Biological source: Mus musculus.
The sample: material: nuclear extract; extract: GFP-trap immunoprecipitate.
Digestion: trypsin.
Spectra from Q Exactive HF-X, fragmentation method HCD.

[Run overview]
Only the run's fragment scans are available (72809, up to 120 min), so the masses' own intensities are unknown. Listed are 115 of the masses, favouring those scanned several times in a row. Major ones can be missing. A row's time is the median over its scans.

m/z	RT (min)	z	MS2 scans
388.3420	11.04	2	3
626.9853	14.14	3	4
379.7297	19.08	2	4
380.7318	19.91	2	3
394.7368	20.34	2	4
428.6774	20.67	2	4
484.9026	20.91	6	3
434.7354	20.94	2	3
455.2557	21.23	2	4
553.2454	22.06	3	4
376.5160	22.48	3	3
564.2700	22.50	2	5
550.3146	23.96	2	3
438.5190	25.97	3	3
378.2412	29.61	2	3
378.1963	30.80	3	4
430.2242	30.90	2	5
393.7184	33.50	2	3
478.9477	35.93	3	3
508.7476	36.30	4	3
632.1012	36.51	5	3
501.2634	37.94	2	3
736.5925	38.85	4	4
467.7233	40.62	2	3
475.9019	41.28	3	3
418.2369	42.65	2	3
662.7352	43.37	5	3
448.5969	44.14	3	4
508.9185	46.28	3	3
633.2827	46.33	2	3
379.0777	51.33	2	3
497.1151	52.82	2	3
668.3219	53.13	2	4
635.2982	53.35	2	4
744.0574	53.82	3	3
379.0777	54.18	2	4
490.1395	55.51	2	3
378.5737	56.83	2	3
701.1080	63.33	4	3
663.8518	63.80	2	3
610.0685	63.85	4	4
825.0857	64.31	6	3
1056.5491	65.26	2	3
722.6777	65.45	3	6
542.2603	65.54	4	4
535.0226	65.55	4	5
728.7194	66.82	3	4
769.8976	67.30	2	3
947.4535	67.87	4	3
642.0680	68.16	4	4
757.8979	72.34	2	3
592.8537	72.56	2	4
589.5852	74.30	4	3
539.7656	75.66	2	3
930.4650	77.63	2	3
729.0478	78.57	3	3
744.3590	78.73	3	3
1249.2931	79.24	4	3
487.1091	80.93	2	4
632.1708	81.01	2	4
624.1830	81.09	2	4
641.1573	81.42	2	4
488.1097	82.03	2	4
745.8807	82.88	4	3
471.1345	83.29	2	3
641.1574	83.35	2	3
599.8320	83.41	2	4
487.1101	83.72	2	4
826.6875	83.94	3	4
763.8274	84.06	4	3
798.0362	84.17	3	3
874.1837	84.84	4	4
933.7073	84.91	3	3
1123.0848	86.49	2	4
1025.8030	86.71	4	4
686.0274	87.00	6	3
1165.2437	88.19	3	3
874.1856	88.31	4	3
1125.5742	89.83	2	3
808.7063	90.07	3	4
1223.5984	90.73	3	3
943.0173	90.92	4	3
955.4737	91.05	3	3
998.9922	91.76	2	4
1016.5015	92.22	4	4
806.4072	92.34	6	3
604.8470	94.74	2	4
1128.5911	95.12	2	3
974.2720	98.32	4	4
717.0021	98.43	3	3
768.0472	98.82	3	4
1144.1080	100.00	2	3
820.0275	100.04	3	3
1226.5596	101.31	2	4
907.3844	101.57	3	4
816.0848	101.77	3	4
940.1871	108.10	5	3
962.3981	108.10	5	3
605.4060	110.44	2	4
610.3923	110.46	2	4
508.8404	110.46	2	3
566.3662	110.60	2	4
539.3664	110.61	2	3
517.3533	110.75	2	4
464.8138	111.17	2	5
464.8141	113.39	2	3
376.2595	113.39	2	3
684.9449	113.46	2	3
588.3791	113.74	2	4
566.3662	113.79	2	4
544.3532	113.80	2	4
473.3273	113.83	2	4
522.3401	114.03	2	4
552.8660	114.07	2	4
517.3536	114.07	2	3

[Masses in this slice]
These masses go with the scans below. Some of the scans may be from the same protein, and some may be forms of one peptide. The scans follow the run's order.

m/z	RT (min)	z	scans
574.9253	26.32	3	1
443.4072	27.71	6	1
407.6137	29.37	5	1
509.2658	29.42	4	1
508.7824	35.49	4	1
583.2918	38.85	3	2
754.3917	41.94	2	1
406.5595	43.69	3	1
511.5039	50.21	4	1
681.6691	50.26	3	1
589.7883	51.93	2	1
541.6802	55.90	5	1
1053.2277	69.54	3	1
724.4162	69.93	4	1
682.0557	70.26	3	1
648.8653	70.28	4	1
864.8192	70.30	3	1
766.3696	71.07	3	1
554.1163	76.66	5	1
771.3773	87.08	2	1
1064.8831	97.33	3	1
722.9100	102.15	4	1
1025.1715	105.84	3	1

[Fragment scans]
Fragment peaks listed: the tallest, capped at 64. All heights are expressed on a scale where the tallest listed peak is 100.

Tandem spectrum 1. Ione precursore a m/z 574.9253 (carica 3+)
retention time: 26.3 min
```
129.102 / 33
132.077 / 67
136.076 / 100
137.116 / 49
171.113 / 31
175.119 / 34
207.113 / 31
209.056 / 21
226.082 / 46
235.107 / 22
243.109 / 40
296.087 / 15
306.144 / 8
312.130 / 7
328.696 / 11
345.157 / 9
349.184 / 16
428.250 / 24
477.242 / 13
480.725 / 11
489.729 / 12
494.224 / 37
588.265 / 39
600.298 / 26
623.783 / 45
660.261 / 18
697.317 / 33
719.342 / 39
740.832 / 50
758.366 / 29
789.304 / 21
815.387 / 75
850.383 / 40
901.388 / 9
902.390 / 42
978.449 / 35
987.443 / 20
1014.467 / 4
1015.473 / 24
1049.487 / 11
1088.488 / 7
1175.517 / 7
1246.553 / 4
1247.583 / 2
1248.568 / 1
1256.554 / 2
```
First choice: NQSFASTHMNQQSSR
Est. probability: 99%
Identified fragments:
- y1, 175.119
- b2-NH3, 226.082
- b2, 243.109
- internal-SFA, 306.144
- b3-H2O, 312.130
- y3, 349.184
- y4, 477.242
- y8(2+), 494.224
- y10(2+), 588.265
- y11(2+), 623.783
- y12(2+), 697.317
- y6, 719.342
- y13(2+), 740.832
- y7, 850.383
- y8, 987.443
- y9, 1088.488
- y10, 1175.517
- y11, 1246.553

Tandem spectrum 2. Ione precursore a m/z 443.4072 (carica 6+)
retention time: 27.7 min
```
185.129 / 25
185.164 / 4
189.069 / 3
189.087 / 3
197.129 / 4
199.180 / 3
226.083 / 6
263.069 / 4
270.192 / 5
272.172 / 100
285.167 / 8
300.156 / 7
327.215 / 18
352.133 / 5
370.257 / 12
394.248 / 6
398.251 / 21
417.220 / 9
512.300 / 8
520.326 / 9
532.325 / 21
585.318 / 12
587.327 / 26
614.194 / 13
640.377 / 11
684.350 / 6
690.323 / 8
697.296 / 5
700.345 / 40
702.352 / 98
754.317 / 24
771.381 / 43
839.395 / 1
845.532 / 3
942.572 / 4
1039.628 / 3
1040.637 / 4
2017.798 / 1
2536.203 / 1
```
First choice: RLGANQENQQPNHQPPGKKPFLR as its M+1 isotope
Est. probability: 90%
Identified fragments:
- b2, 270.192
- b3, 327.215
- a4, 370.257
- b4, 398.251
- y22(6+), 417.220
- b5, 512.300
- y9(2+), 520.326
- y4, 532.325
- y7, 845.532
- y8, 942.572
- y9, 1039.628
- y9 isotope, 1040.637

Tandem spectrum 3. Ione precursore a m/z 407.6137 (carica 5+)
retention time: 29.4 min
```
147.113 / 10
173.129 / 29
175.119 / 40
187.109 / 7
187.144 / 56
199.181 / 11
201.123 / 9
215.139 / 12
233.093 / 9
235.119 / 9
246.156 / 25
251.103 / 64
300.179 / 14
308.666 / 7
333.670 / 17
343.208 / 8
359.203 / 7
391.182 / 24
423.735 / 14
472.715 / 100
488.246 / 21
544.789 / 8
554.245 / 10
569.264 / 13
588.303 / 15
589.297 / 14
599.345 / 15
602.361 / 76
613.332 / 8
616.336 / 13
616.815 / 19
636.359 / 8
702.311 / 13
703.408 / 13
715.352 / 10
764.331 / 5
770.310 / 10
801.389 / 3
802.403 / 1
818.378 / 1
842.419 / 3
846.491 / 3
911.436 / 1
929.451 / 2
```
First choice: KPHIYYGSLEEKERER
Est. probability: 90%
Identified fragments:
- y1, 175.119
- y5(2+), 359.203
- y7(2+), 488.246
- y8(2+), 544.789
- y9(2+), 588.303
- y10(2+), 616.815
- b7-NH3, 842.419
- b8-NH3, 929.451

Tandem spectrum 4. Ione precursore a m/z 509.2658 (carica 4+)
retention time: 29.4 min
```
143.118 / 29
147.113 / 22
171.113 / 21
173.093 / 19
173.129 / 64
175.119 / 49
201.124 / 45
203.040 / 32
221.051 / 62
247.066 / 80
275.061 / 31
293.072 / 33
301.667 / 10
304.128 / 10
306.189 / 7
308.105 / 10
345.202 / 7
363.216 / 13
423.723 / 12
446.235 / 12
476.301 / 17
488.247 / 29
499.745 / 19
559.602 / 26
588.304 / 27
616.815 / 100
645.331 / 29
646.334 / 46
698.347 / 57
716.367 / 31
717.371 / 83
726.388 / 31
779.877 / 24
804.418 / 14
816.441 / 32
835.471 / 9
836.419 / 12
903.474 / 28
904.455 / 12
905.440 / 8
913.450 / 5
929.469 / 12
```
Same neutral mass as scan 3, in a different charge state and at about the same time. Recurring here: that scan's y1, y7(2+), y9(2+) and y10(2+).
First choice: KPHIYYGSLEEKERER
Est. probability: 99%
Identified fragments:
- y1, 175.119
- b3-H2O, 345.202
- b3, 363.216
- y6(2+), 423.723
- b4, 476.301
- y7(2+), 488.247
- y9(2+), 588.304
- y10(2+), 616.815
- y11(2+), 698.347
- y12(2+), 779.877
- y13(2+), 836.419

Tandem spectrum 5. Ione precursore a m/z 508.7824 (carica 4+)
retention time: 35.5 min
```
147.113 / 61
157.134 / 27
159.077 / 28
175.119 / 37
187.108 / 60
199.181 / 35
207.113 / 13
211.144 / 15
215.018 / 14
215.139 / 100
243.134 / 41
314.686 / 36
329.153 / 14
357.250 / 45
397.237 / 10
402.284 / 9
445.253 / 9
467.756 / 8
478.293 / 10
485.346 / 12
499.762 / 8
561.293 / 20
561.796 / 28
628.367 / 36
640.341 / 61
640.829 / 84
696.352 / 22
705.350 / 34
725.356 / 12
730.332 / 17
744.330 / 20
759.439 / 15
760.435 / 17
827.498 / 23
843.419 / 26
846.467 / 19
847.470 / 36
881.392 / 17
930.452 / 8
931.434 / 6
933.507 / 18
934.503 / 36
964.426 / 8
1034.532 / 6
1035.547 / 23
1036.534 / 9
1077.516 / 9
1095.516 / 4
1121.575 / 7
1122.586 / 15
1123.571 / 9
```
First choice: IIREESDSFKENVKPIK
Est. probability: 99%
Identified fragments:
- y1, 147.113
- a2, 199.181
- y3, 357.250
- y10(3+), 397.237
- y4, 485.346
- y16(3+), 640.341
- y7, 827.498
- b7, 843.419
- b8, 930.452
- b16-H2O(2+), 934.503
- b9, 1077.516
Probable second peptide in the scan: LESASTSSLEDRVK/3 at m/z 507.93, with b2 243.134, y3 402.284, y6 759.439, y7 846.467, y10 1121.575

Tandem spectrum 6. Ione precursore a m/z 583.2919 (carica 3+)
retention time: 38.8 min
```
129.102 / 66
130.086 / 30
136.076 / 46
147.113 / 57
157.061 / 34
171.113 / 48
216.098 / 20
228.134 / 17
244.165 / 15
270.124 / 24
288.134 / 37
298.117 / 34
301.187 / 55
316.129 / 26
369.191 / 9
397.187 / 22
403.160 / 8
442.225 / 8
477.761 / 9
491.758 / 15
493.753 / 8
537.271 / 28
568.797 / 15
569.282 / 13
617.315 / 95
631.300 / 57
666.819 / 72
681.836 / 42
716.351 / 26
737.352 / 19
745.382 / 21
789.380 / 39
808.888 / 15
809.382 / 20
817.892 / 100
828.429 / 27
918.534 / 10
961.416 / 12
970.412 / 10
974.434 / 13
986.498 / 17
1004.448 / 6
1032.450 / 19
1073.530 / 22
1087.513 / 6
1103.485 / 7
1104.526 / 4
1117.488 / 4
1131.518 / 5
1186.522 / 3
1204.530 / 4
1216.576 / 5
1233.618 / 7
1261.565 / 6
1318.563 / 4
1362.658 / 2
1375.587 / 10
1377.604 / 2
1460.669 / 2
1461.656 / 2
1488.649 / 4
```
First choice: LGSQEPERADFGSNIK
Est. probability: 90%
Identified fragments:
- y1-H2O, 129.102
- y1-NH3, 130.086
- y1, 147.113
- b2, 171.113
- y11(2+), 617.315
- y12(2+), 681.836
- y13-NH3(2+), 737.352
- y14(2+), 789.380
- y15-H2O(2+), 808.888
- y15-NH3(2+), 809.382
- y15(2+), 817.892
- y11, 1233.618
- y12, 1362.658

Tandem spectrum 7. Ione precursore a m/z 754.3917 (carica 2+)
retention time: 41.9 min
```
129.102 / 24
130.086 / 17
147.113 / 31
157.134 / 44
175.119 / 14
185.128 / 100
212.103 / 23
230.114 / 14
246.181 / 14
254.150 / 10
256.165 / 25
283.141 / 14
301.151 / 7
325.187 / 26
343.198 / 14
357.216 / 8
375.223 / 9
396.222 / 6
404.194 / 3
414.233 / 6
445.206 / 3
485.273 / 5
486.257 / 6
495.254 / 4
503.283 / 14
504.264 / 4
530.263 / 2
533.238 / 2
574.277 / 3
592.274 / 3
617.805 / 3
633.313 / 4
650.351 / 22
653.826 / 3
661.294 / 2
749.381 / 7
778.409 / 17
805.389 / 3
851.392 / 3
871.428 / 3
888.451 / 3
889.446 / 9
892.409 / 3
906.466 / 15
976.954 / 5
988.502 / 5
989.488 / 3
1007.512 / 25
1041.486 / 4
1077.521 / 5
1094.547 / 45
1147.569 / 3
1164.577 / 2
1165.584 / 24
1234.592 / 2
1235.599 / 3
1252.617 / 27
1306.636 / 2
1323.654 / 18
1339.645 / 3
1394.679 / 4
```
First choice: LAASASTQQFQEVK
Est. probability: 99%
Identified fragments:
- y1-H2O, 129.102
- y1-NH3, 130.086
- y1, 147.113
- a2, 157.134
- b2, 185.128
- internal-TQ-H2O, 212.103
- internal-TQ, 230.114
- y2, 246.181
- b3, 256.165
- internal-AASA, 301.151
- b4-H2O, 325.187
- b4, 343.198
- y3-H2O, 357.216
- y3, 375.223
- b5-H2O, 396.222
- internal-QQF, 404.194
- b5, 414.233
- internal-STQQ, 445.206
- y4-H2O, 485.273
- y4-NH3, 486.257
- y8-H2O(2+), 495.254
- y4, 503.283
- y8(2+), 504.264
- internal-QFQE, 533.238
- y11-H2O(2+), 617.805
- y5, 650.351
- y6, 778.409
- y7-H2O, 888.451
- y7-NH3, 889.446
- y7, 906.466
- y8, 1007.512
- y9-NH3, 1077.521
- y9, 1094.547
- y10-H2O, 1147.569
- y10, 1165.584
- y11-NH3, 1235.599
- y11, 1252.617
- y12-NH3, 1306.636
- y12, 1323.654
- y13, 1394.679

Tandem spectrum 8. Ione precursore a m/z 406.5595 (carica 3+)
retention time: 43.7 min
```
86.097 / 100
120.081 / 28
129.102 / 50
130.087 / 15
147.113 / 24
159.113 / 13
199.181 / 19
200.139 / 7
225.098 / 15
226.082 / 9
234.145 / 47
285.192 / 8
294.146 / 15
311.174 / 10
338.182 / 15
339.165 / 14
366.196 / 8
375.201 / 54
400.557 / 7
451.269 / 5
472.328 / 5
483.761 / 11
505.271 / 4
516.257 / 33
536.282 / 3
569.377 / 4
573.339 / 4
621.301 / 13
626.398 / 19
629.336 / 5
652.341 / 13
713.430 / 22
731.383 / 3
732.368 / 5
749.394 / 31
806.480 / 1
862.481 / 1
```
First choice: QNLIPFRDSK
Est. probability: 99%
Identified fragments:
- immonium L/I, 86.097
- immonium F, 120.081
- y1-H2O, 129.102
- y1-NH3, 130.087
- y1, 147.113
- b2-H2O, 225.098
- b2-NH3, 226.082
- y2, 234.145
- b3-H2O, 338.182
- b3-NH3, 339.165
- y6-H2O(2+), 366.196
- y6(2+), 375.201
- parent-H2O(3+), 400.557
- b4-H2O, 451.269
- b8-H2O(2+), 483.761
- y4, 505.271
- internal-PFRD, 516.257
- b9(2+), 536.282
- y5, 652.341
- y6-H2O, 731.383
- y6-NH3, 732.368
- y6, 749.394
- y7, 862.481

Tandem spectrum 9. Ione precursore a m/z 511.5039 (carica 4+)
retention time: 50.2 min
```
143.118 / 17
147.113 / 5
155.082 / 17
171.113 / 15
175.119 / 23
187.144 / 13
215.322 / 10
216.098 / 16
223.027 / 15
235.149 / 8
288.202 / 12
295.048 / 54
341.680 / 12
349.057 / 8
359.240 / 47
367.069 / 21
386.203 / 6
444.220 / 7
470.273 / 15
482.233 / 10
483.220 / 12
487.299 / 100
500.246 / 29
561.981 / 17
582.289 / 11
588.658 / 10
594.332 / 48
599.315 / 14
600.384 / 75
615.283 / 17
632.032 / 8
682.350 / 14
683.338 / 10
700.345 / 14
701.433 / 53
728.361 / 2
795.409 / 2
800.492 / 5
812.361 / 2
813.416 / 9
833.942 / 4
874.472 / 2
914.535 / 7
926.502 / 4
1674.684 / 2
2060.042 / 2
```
First choice: RATDNGLEEMILSSNHQK
Est. probability: 90%
Identified fragments:
- y1, 147.113
- b4, 444.220
- b6, 615.283
- y6, 700.345
- b7, 728.361
- y7-H2O, 795.409
- y7, 813.416
- y8, 926.502

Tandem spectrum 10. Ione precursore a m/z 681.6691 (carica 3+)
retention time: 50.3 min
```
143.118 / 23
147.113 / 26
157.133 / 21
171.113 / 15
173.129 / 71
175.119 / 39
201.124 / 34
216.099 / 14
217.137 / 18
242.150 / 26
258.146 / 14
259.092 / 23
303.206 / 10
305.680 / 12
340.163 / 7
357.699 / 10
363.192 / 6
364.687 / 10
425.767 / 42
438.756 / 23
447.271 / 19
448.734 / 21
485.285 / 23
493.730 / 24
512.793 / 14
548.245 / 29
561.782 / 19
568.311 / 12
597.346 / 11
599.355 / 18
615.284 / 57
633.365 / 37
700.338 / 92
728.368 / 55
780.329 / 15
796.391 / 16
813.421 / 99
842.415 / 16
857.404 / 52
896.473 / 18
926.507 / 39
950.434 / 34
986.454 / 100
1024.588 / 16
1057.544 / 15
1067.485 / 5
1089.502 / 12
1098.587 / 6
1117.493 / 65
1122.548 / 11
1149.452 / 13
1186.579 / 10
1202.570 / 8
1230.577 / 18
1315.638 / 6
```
Same neutral mass as scan 9, in a different charge state and at about the same time. Recurring here: that scan's b6, b7, y1, y6, y7 and y8.
First choice: RATDNGLEEMILSSNHQK
Est. probability: 90%
Identified fragments:
- internal-GL-CO, 143.118
- y1, 147.113
- internal-GL, 171.113
- internal-LS-CO, 173.129
- internal-LS, 201.124
- y2-NH3, 258.146
- internal-EE, 259.092
- b7(2+), 364.687
- b9(2+), 493.730
- b6, 615.284
- y6, 700.338
- b7, 728.368
- y7-NH3, 796.391
- y7, 813.421
- b8, 857.404
- y8, 926.507
- b9, 986.454
- y9, 1057.544
- a10, 1089.502
- b10, 1117.493
- y10, 1186.579
- b11, 1230.577
- y11, 1315.638

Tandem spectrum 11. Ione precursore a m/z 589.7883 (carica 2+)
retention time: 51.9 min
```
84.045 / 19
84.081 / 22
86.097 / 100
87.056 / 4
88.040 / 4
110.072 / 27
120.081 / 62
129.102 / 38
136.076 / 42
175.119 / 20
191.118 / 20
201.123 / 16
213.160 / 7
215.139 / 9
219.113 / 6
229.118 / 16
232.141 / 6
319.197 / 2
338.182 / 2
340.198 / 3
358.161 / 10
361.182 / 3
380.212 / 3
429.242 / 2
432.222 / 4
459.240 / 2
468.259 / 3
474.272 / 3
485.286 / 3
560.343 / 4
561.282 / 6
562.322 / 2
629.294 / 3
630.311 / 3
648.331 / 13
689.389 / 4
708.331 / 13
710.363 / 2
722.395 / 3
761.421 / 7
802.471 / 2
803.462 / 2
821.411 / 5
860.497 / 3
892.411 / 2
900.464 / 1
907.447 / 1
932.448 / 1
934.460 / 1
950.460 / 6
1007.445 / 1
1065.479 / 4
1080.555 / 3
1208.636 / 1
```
First choice: LDELFEQER
Est. probability: 99%
Identified fragments:
- immonium E-H2O, 84.045
- immonium L/I, 86.097
- immonium D, 88.040
- immonium F, 120.081
- y1, 175.119
- a2, 201.123
- b2, 229.118
- b3, 358.161
- y3, 432.222
- y5, 708.331
- y6, 821.411
- y7-H2O, 932.448
- y7, 950.460
- y8, 1065.479

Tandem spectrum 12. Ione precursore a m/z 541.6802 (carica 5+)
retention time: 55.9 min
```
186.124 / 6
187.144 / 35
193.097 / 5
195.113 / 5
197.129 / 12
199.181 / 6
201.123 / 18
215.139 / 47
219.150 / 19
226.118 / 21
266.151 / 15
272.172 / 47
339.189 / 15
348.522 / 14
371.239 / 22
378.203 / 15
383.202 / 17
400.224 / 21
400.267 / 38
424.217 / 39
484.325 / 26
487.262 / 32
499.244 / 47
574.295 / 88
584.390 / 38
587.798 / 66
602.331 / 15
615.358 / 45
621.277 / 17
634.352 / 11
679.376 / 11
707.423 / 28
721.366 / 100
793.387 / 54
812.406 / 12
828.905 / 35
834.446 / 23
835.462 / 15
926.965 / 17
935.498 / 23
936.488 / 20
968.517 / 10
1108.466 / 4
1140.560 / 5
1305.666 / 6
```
First choice: RRGPDHQPVMPQADALTLFSSPQR
Est. probability: 98%
Identified fragments:
- internal-LT-CO, 187.144
- internal-PV, 197.129
- internal-LT, 215.139
- internal-QP, 226.118
- b9(3+), 348.522
- y3-NH3, 383.202
- b7(2+), 424.217
- y4, 487.262
- y5, 574.295
- b10(2+), 587.798
- y6, 721.366
- b14(2+), 793.387
- b15(2+), 828.905
- y7, 834.446
- b17-H2O(2+), 926.965
- y8, 935.498

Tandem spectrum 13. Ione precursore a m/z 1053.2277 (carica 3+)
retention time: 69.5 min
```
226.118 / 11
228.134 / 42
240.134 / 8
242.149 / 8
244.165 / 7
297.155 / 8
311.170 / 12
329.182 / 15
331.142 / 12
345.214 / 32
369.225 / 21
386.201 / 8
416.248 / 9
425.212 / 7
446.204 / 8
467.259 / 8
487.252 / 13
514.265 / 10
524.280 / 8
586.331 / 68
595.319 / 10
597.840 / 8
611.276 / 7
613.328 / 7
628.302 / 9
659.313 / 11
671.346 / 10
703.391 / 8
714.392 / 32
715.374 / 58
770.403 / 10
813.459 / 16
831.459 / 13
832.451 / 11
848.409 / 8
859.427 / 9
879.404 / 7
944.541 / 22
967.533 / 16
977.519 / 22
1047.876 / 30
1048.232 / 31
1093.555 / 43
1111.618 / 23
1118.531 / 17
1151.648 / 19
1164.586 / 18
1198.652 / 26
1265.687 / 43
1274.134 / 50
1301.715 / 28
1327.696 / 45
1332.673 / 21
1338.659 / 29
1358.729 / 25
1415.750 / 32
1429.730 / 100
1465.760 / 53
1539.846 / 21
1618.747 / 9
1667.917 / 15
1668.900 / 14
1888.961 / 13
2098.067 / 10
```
First choice: NITNNADIQQINRPSNVAHILQSLSAPTK
Est. probability: 90%
Identified fragments:
- b2, 228.134
- b3-H2O, 311.170
- b3, 329.182
- y3, 345.214
- y4, 416.248
- b4-H2O, 425.212
- y11(2+), 597.840
- b6-NH3, 611.276
- b6, 628.302
- y7, 703.391
- y8-H2O, 813.459
- y8, 831.459
- y9, 944.541
- y27(3+), 977.519
- y21(2+), 1151.648
- y23(2+), 1265.687
- y27(2+), 1465.760
Probable second peptide in the scan: VGGASLGAPAAFGQSPFSQPPAAPHQNTFPPR/3 at m/z 1053.86, with y3 369.225, b8 613.328, y9 1093.555, y10 1164.586, y12 1332.673, y13 1429.730

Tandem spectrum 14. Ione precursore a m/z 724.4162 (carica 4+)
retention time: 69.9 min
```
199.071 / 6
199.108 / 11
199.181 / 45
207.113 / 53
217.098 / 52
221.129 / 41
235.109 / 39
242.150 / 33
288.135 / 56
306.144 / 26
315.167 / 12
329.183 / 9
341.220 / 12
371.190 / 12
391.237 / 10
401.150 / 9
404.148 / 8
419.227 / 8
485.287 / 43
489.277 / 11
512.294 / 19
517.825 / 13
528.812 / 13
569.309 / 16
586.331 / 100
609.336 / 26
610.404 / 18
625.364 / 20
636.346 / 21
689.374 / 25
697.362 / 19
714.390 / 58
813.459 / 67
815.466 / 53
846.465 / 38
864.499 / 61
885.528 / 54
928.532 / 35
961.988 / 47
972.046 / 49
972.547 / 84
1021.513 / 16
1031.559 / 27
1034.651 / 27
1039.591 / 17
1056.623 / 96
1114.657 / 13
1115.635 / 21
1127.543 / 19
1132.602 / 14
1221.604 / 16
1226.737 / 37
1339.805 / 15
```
First choice: FSALASQLVHAPPVHLGIPSLHSFIKK
Est. probability: 90%
Identified fragments:
- a2, 207.113
- b2-H2O, 217.098
- b2, 235.109
- b3-H2O, 288.135
- b3, 306.144
- internal-SQL, 329.183
- internal-QLV, 341.220
- a4, 391.237
- b4, 419.227
- y9(2+), 528.812
- y16(2+), 885.528
- y9-NH3, 1039.591
- y9, 1056.623
- y11, 1226.737
- y12, 1339.805

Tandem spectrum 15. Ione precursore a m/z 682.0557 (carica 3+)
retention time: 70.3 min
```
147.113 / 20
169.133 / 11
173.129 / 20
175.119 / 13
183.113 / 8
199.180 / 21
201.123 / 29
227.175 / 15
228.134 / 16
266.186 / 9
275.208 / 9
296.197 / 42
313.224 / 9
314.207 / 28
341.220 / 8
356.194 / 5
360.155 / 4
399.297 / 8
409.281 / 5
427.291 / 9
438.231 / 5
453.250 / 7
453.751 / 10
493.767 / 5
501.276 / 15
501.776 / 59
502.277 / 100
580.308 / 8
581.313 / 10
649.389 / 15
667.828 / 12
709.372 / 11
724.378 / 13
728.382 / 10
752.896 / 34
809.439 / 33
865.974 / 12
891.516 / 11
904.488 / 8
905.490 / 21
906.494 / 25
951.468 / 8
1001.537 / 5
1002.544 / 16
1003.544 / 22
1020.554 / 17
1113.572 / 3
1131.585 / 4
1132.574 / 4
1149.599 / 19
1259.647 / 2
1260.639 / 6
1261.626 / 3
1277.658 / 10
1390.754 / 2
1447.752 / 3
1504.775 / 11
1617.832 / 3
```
First choice: LSLLIGGLQEEELSTSVKK
Est. probability: 99%
Identified fragments:
- y1, 147.113
- a2, 173.129
- b2-H2O, 183.113
- internal-LL-CO, 199.180
- b2, 201.123
- internal-LL, 227.175
- internal-IGG, 228.134
- y2, 275.208
- b3-H2O, 296.197
- b3, 314.207
- internal-LIGG, 341.220
- internal-GGLQ, 356.194
- a4, 399.297
- b4-H2O, 409.281
- b4, 427.291
- y9-H2O(2+), 501.776
- y6, 649.389
- y13(2+), 724.378
- y14(2+), 752.896
- y15(2+), 809.439
- y16(2+), 865.974
- y8, 891.516
- y9-H2O, 1002.544
- y9, 1020.554
- y10-H2O, 1131.585
- y10-NH3, 1132.574
- y10, 1149.599
- y11-H2O, 1259.647
- y11-NH3, 1260.639
- y11, 1277.658
- y12, 1390.754
- y13, 1447.752
- y14, 1504.775

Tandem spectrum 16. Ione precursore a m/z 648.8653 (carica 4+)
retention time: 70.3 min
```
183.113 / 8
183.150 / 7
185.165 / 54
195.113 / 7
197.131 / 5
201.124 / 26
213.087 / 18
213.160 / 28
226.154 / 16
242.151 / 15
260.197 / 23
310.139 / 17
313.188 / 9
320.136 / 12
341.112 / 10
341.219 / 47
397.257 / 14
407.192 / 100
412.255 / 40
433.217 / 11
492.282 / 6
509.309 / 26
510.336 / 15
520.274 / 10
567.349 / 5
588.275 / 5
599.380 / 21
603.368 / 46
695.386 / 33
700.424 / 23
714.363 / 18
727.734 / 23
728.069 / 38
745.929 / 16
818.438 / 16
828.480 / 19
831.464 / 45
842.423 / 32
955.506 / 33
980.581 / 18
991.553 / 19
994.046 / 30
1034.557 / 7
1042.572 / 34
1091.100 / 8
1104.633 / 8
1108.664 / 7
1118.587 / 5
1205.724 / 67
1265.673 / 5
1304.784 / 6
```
First choice: VLQAPPPDIGNGEVPKELVELHLK
Est. probability: 99%
Identified fragments:
- a2, 185.165
- internal-PP, 195.113
- internal-PD, 213.087
- b2, 213.160
- internal-PK, 226.154
- internal-LQ, 242.151
- y2, 260.197
- internal-PPD, 310.139
- internal-LQA, 313.188
- b3, 341.219
- y3, 397.257
- internal-PPPD, 407.192
- b4, 412.255
- b5-NH3, 492.282
- b5, 509.309
- y4, 510.336
- internal-PPPDI, 520.274
- internal-PKELV, 567.349
- y10(2+), 603.368
- y19(3+), 695.386
- y20(3+), 727.734
- y20(3+) isotope, 728.069
- y13(2+), 745.929
- b8, 818.438
- y15(2+), 831.464
- y8, 980.581
- y18(2+), 994.046
- y19(2+), 1042.572
- y20(2+), 1091.100
- y9, 1108.664
- y10, 1205.724
- y11, 1304.784
Probable second peptide in the scan: KLDEDLQLYQTPLELK/3 at m/z 649.35, with y5 599.380, y6 700.424, b6 714.363, y7 828.480, b7 842.423, b8 955.506, y9 1104.633

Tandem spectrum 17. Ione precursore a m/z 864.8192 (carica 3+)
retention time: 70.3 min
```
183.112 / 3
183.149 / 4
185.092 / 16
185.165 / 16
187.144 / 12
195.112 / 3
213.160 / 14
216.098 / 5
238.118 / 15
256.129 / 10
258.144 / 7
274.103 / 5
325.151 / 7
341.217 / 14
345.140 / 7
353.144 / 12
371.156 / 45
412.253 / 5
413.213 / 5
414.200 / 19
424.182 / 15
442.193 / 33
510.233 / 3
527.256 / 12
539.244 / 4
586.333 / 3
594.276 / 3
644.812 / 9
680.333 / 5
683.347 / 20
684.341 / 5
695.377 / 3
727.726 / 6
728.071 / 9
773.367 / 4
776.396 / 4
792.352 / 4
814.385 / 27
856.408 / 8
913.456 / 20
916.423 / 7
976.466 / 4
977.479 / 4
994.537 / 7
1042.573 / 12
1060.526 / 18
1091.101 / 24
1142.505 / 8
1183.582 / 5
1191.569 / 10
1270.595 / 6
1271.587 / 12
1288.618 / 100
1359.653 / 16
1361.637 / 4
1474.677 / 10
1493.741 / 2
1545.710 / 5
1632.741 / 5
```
Same neutral mass as scan 16, at another charge and at about the same time. The peaks in common include that scan's b2, b3, b4, y19(2+) and y20(2+).
First choice: VLQAPPPDIGNGEVPKELVELHLK
Est. probability: 60%
Identified fragments:
- a2, 185.165
- b2, 213.160
- b3, 341.217
- b4, 412.253
- y19(2+), 1042.573
- y20(2+), 1091.101

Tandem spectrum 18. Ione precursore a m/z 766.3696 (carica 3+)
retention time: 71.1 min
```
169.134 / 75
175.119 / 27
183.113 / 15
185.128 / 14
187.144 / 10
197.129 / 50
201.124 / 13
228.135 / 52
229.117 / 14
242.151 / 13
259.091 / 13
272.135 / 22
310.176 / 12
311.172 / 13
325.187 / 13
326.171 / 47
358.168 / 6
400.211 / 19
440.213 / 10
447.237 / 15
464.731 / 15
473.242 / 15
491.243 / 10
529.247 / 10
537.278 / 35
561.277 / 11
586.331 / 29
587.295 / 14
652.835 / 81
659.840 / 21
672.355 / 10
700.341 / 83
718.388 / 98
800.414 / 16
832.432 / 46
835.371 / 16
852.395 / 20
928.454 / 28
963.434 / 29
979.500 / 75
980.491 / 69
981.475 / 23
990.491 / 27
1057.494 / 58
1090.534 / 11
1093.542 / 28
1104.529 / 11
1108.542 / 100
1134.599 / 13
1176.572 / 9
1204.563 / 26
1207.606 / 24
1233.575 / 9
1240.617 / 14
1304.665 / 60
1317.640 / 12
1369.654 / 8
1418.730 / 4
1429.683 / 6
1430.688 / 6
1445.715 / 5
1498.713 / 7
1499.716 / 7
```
First choice: RDPPAYVEEFLQQYNHYK
Est. probability: 99%
Identified fragments:
- b2, 272.135
- y2, 310.176
- b7(2+), 400.211
- y3, 447.237
- b8(2+), 464.731
- b9(2+), 529.247
- b5, 537.278
- y4, 561.277
- b6, 700.341
- y6-NH3, 835.371
- y6, 852.395
- b8, 928.454
- y7-NH3, 963.434
- b9, 1057.494
- y8, 1093.542
- a10, 1176.572
- b10, 1204.563
- y9, 1240.617
- b11, 1317.640
- y10, 1369.654
- b12, 1445.715
- y11, 1498.713
- y11 isotope, 1499.716
Probable second peptide in the scan: INPVEFNPEFVAR/2 at m/z 766.40, with y1 175.119, b2 228.135, b3 325.187, y6 718.388, y7 832.432, y8 979.500, y9 1108.542, y10 1207.606, y11 1304.665

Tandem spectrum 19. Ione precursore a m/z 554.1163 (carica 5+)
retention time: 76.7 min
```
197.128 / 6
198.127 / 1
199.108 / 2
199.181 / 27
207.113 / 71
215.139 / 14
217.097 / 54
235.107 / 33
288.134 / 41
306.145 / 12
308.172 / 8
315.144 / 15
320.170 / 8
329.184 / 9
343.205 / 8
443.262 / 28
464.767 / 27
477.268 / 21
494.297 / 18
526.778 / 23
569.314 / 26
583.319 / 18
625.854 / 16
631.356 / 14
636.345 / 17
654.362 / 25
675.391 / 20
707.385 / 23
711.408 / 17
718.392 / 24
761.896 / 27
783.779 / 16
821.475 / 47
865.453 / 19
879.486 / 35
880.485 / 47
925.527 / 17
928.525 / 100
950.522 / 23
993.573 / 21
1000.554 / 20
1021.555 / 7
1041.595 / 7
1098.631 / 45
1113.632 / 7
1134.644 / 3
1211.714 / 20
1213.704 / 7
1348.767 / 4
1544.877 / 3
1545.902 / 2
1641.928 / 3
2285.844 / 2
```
Relative to scan 14, the neutral mass is about 128.09 Da lighter. Shared peaks include scan 14's b2 and b3. Shifted by that mass, divided by the ion's charge: scan 14's y9 to 928.525 (y8 here), y9(2+) to 464.767 (y8(2+) here), y11 to 1098.631 (y10 here), y12 to 1211.714 (y11 here), y16(2+) to 821.475 (y15(2+) here).
First choice: FSALASQLVHAPPVHLGIPSLHSFIK
Est. probability: 90%
Identified fragments:
- internal-PV, 197.128
- a2, 207.113
- b2-H2O, 217.097
- b2, 235.107
- b3-H2O, 288.134
- b3, 306.145
- internal-VHA, 308.172
- internal-SQL, 329.184
- y8(2+), 464.767
- y4-NH3, 477.268
- y4, 494.297
- y5, 631.356
- y15(2+), 821.475
- y17(2+), 925.527
- y8, 928.525
- y10, 1098.631
- y11, 1211.714
- y12, 1348.767

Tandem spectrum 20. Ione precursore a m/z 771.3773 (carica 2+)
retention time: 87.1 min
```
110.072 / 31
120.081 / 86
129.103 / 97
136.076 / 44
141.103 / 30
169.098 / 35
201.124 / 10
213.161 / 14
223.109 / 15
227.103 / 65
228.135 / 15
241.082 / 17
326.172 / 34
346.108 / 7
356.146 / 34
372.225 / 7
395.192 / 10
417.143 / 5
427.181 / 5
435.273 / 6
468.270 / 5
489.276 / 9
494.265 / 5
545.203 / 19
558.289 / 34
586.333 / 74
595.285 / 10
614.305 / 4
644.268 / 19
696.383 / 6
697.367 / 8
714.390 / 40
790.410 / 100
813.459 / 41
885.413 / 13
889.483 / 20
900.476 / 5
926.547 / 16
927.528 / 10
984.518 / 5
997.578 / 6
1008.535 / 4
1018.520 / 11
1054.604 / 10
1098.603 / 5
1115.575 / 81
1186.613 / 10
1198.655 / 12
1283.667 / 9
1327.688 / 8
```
First choice: [Acetyl]-SEPAPEVPEELFR
Est. probability: 99%
Identified fragments:
- immonium F, 120.081
- b2-H2O, 241.082
- internal-PEV, 326.172
- b3, 356.146
- internal-EPAP, 395.192
- b4, 427.181
- y3, 435.273
- internal-PAPEV, 494.265
- y9(2+), 558.289
- y6, 790.410
- y7, 889.483
- y8, 1018.520
- y9, 1115.575
- y10, 1186.613
- y11, 1283.667

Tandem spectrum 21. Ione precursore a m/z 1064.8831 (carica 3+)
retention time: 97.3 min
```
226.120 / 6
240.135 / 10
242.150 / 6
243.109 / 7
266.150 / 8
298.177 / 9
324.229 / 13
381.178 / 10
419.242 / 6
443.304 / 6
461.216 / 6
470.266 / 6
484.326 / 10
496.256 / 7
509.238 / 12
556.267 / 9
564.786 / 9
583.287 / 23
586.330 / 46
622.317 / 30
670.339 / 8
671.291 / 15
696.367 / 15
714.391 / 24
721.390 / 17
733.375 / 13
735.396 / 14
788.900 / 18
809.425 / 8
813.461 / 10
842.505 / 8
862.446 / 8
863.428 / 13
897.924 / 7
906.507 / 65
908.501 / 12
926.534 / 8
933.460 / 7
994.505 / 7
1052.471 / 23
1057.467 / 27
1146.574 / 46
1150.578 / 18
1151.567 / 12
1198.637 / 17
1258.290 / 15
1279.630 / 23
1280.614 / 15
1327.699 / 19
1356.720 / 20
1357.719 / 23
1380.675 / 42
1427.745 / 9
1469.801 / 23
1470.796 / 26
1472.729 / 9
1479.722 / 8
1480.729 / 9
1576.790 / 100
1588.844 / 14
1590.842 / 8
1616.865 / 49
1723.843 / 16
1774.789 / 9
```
First choice: RYVWQGPTSAPILFPVTEEDPILSSFSR
Est. probability: 99%
Identified fragments:
- internal-PVT, 298.177
- internal-PIL, 324.229
- b3, 419.242
- y4, 496.256
- internal-PVTEE, 556.267
- b10-H2O(2+), 564.786
- y5, 583.287
- b11(2+), 622.317
- b12-NH3(2+), 670.339
- internal-PVTEED, 671.291
- y6, 696.367
- b5, 733.375
- b13(2+), 735.396
- y14(2+), 788.900
- y15(2+), 862.446
- y8, 906.507
- b10, 1146.574
- y10, 1150.578
- y11, 1279.630
- b12, 1356.720
- b12 isotope, 1357.719
- y12, 1380.675
- b13, 1469.801
- b13 isotope, 1470.796
- y13, 1479.722
- y13 isotope, 1480.729
- y14, 1576.790
- b14, 1616.865
- y15, 1723.843

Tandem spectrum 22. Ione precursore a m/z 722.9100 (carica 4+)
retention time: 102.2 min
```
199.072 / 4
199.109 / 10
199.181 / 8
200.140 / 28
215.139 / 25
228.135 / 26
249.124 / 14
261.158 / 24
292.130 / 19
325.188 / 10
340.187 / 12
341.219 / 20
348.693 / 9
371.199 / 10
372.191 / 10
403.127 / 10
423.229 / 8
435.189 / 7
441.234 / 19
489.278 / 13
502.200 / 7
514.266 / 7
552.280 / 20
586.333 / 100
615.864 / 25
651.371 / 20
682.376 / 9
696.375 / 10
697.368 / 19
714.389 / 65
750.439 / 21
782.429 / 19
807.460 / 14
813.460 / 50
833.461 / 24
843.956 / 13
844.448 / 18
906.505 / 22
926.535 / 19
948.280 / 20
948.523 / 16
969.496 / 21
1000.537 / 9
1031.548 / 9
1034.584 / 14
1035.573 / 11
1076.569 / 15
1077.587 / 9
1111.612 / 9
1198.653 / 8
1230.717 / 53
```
First choice: LTPELTPLVLFTGFEPVQVQQYIKK
Est. probability: 90%
Identified fragments:
- b2, 215.139
- internal-PVQ, 325.188
- internal-PEL, 340.187
- b4-H2O, 423.229
- internal-TGFE, 435.189
- b4, 441.234
- y10(2+), 615.864
- internal-PELTPL, 651.371
- y13(2+), 782.429
- y8, 1034.584
- y10, 1230.717

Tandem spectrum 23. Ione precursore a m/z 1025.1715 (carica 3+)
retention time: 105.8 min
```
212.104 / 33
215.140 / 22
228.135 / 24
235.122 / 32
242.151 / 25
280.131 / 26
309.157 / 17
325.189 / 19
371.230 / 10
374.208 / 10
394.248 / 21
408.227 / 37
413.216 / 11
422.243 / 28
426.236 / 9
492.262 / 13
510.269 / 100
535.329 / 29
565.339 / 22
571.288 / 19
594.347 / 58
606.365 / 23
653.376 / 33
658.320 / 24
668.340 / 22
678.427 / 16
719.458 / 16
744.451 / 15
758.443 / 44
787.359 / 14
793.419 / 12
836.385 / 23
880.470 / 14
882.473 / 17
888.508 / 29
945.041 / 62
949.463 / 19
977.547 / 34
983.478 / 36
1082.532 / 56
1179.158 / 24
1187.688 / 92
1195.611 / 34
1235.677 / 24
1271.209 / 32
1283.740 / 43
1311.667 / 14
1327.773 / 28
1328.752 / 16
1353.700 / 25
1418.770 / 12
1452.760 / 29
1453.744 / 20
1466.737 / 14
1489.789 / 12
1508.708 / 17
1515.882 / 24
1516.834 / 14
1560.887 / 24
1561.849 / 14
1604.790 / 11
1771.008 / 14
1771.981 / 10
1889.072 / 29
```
First choice: GIDVHNAEFVLTGVLTQTLDYESYKFN
Est. probability: 90%
Identified fragments:
- y2, 280.131
- y3, 408.227
- y4, 571.288
- y5, 658.320
- b13-H2O(2+), 668.340
- y6, 787.359
- b8, 836.385
- b9, 983.478
- b10, 1082.532
- b11, 1195.611
- b13, 1353.700
- b14, 1452.760
- y12, 1508.708

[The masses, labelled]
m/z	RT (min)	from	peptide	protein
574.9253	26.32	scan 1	NQSFASTHMNQQSSR	Kif20a
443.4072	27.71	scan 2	RLGANQENQQPNHQPPGKKPFLR as its M+1 isotope	Kif20a
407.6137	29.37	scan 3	KPHIYYGSLEEKERER	Prpf4
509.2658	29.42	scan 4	KPHIYYGSLEEKERER	Prpf4
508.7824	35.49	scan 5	IIREESDSFKENVKPIK	Rsf1
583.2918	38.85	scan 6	LGSQEPERADFGSNIK	Rsf1
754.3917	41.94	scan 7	LAASASTQQFQEVK	Kif20a
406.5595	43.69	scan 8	QNLIPFRDSK	Kif20a
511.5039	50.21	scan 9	RATDNGLEEMILSSNHQK	Zc3hav1
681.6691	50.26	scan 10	RATDNGLEEMILSSNHQK	Zc3hav1
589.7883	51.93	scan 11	LDELFEQER	Cxxc1
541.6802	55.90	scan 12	RRGPDHQPVMPQADALTLFSSPQR	Zc3hav1
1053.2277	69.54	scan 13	NITNNADIQQINRPSNVAHILQSLSAPTK	Paxip1
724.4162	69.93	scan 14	FSALASQLVHAPPVHLGIPSLHSFIKK	Kif20a
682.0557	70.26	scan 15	LSLLIGGLQEEELSTSVKK	Kif20a
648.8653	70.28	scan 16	VLQAPPPDIGNGEVPKELVELHLK	Rsf1
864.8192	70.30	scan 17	VLQAPPPDIGNGEVPKELVELHLK (uncertain)	Rsf1, if the peptide is right
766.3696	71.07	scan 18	RDPPAYVEEFLQQYNHYK	Sdad1
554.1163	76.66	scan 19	FSALASQLVHAPPVHLGIPSLHSFIK	Kif20a
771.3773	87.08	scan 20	[Acetyl]-SEPAPEVPEELFR	Paxip1
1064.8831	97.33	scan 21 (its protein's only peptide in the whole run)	RYVWQGPTSAPILFPVTEEDPILSSFSR	Med13 (rests on one peptide)
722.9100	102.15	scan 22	LTPELTPLVLFTGFEPVQVQQYIKK	Paxip1
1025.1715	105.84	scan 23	GIDVHNAEFVLTGVLTQTLDYESYKFN	Paxip1

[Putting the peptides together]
- Scans 1, 2, 7, 8, 14, 15 and 19: 7 peptides of Kinesin-like protein KIF20A (Kif20a, P97329). These scans cover residues 224-242, 364-378, 453-462, 499-525, 678-691 and 827-849 of its 887 residues.
- Scans 5, 6 and 16: 3 peptides of Remodeling and spacing factor 1 (Rsf1, E9PWW9). These scans cover residues 55-78, 312-328 and 348-363 of its 1441 residues. Scan 17 may belong here too.
- Scans 9, 10 and 12: 2 peptides of Zinc finger CCCH-type antiviral protein 1 (Zc3hav1, Q3UPF5). These scans cover residues 413-430 and 785-808 of its 946 residues.
- Scans 13, 20, 22 and 23: 4 peptides of PAX-interacting protein 1 (Paxip1, Q6NZQ4). These scans cover residues 2-14, 335-363, 848-872 and 1030-1056 of its 1056 residues.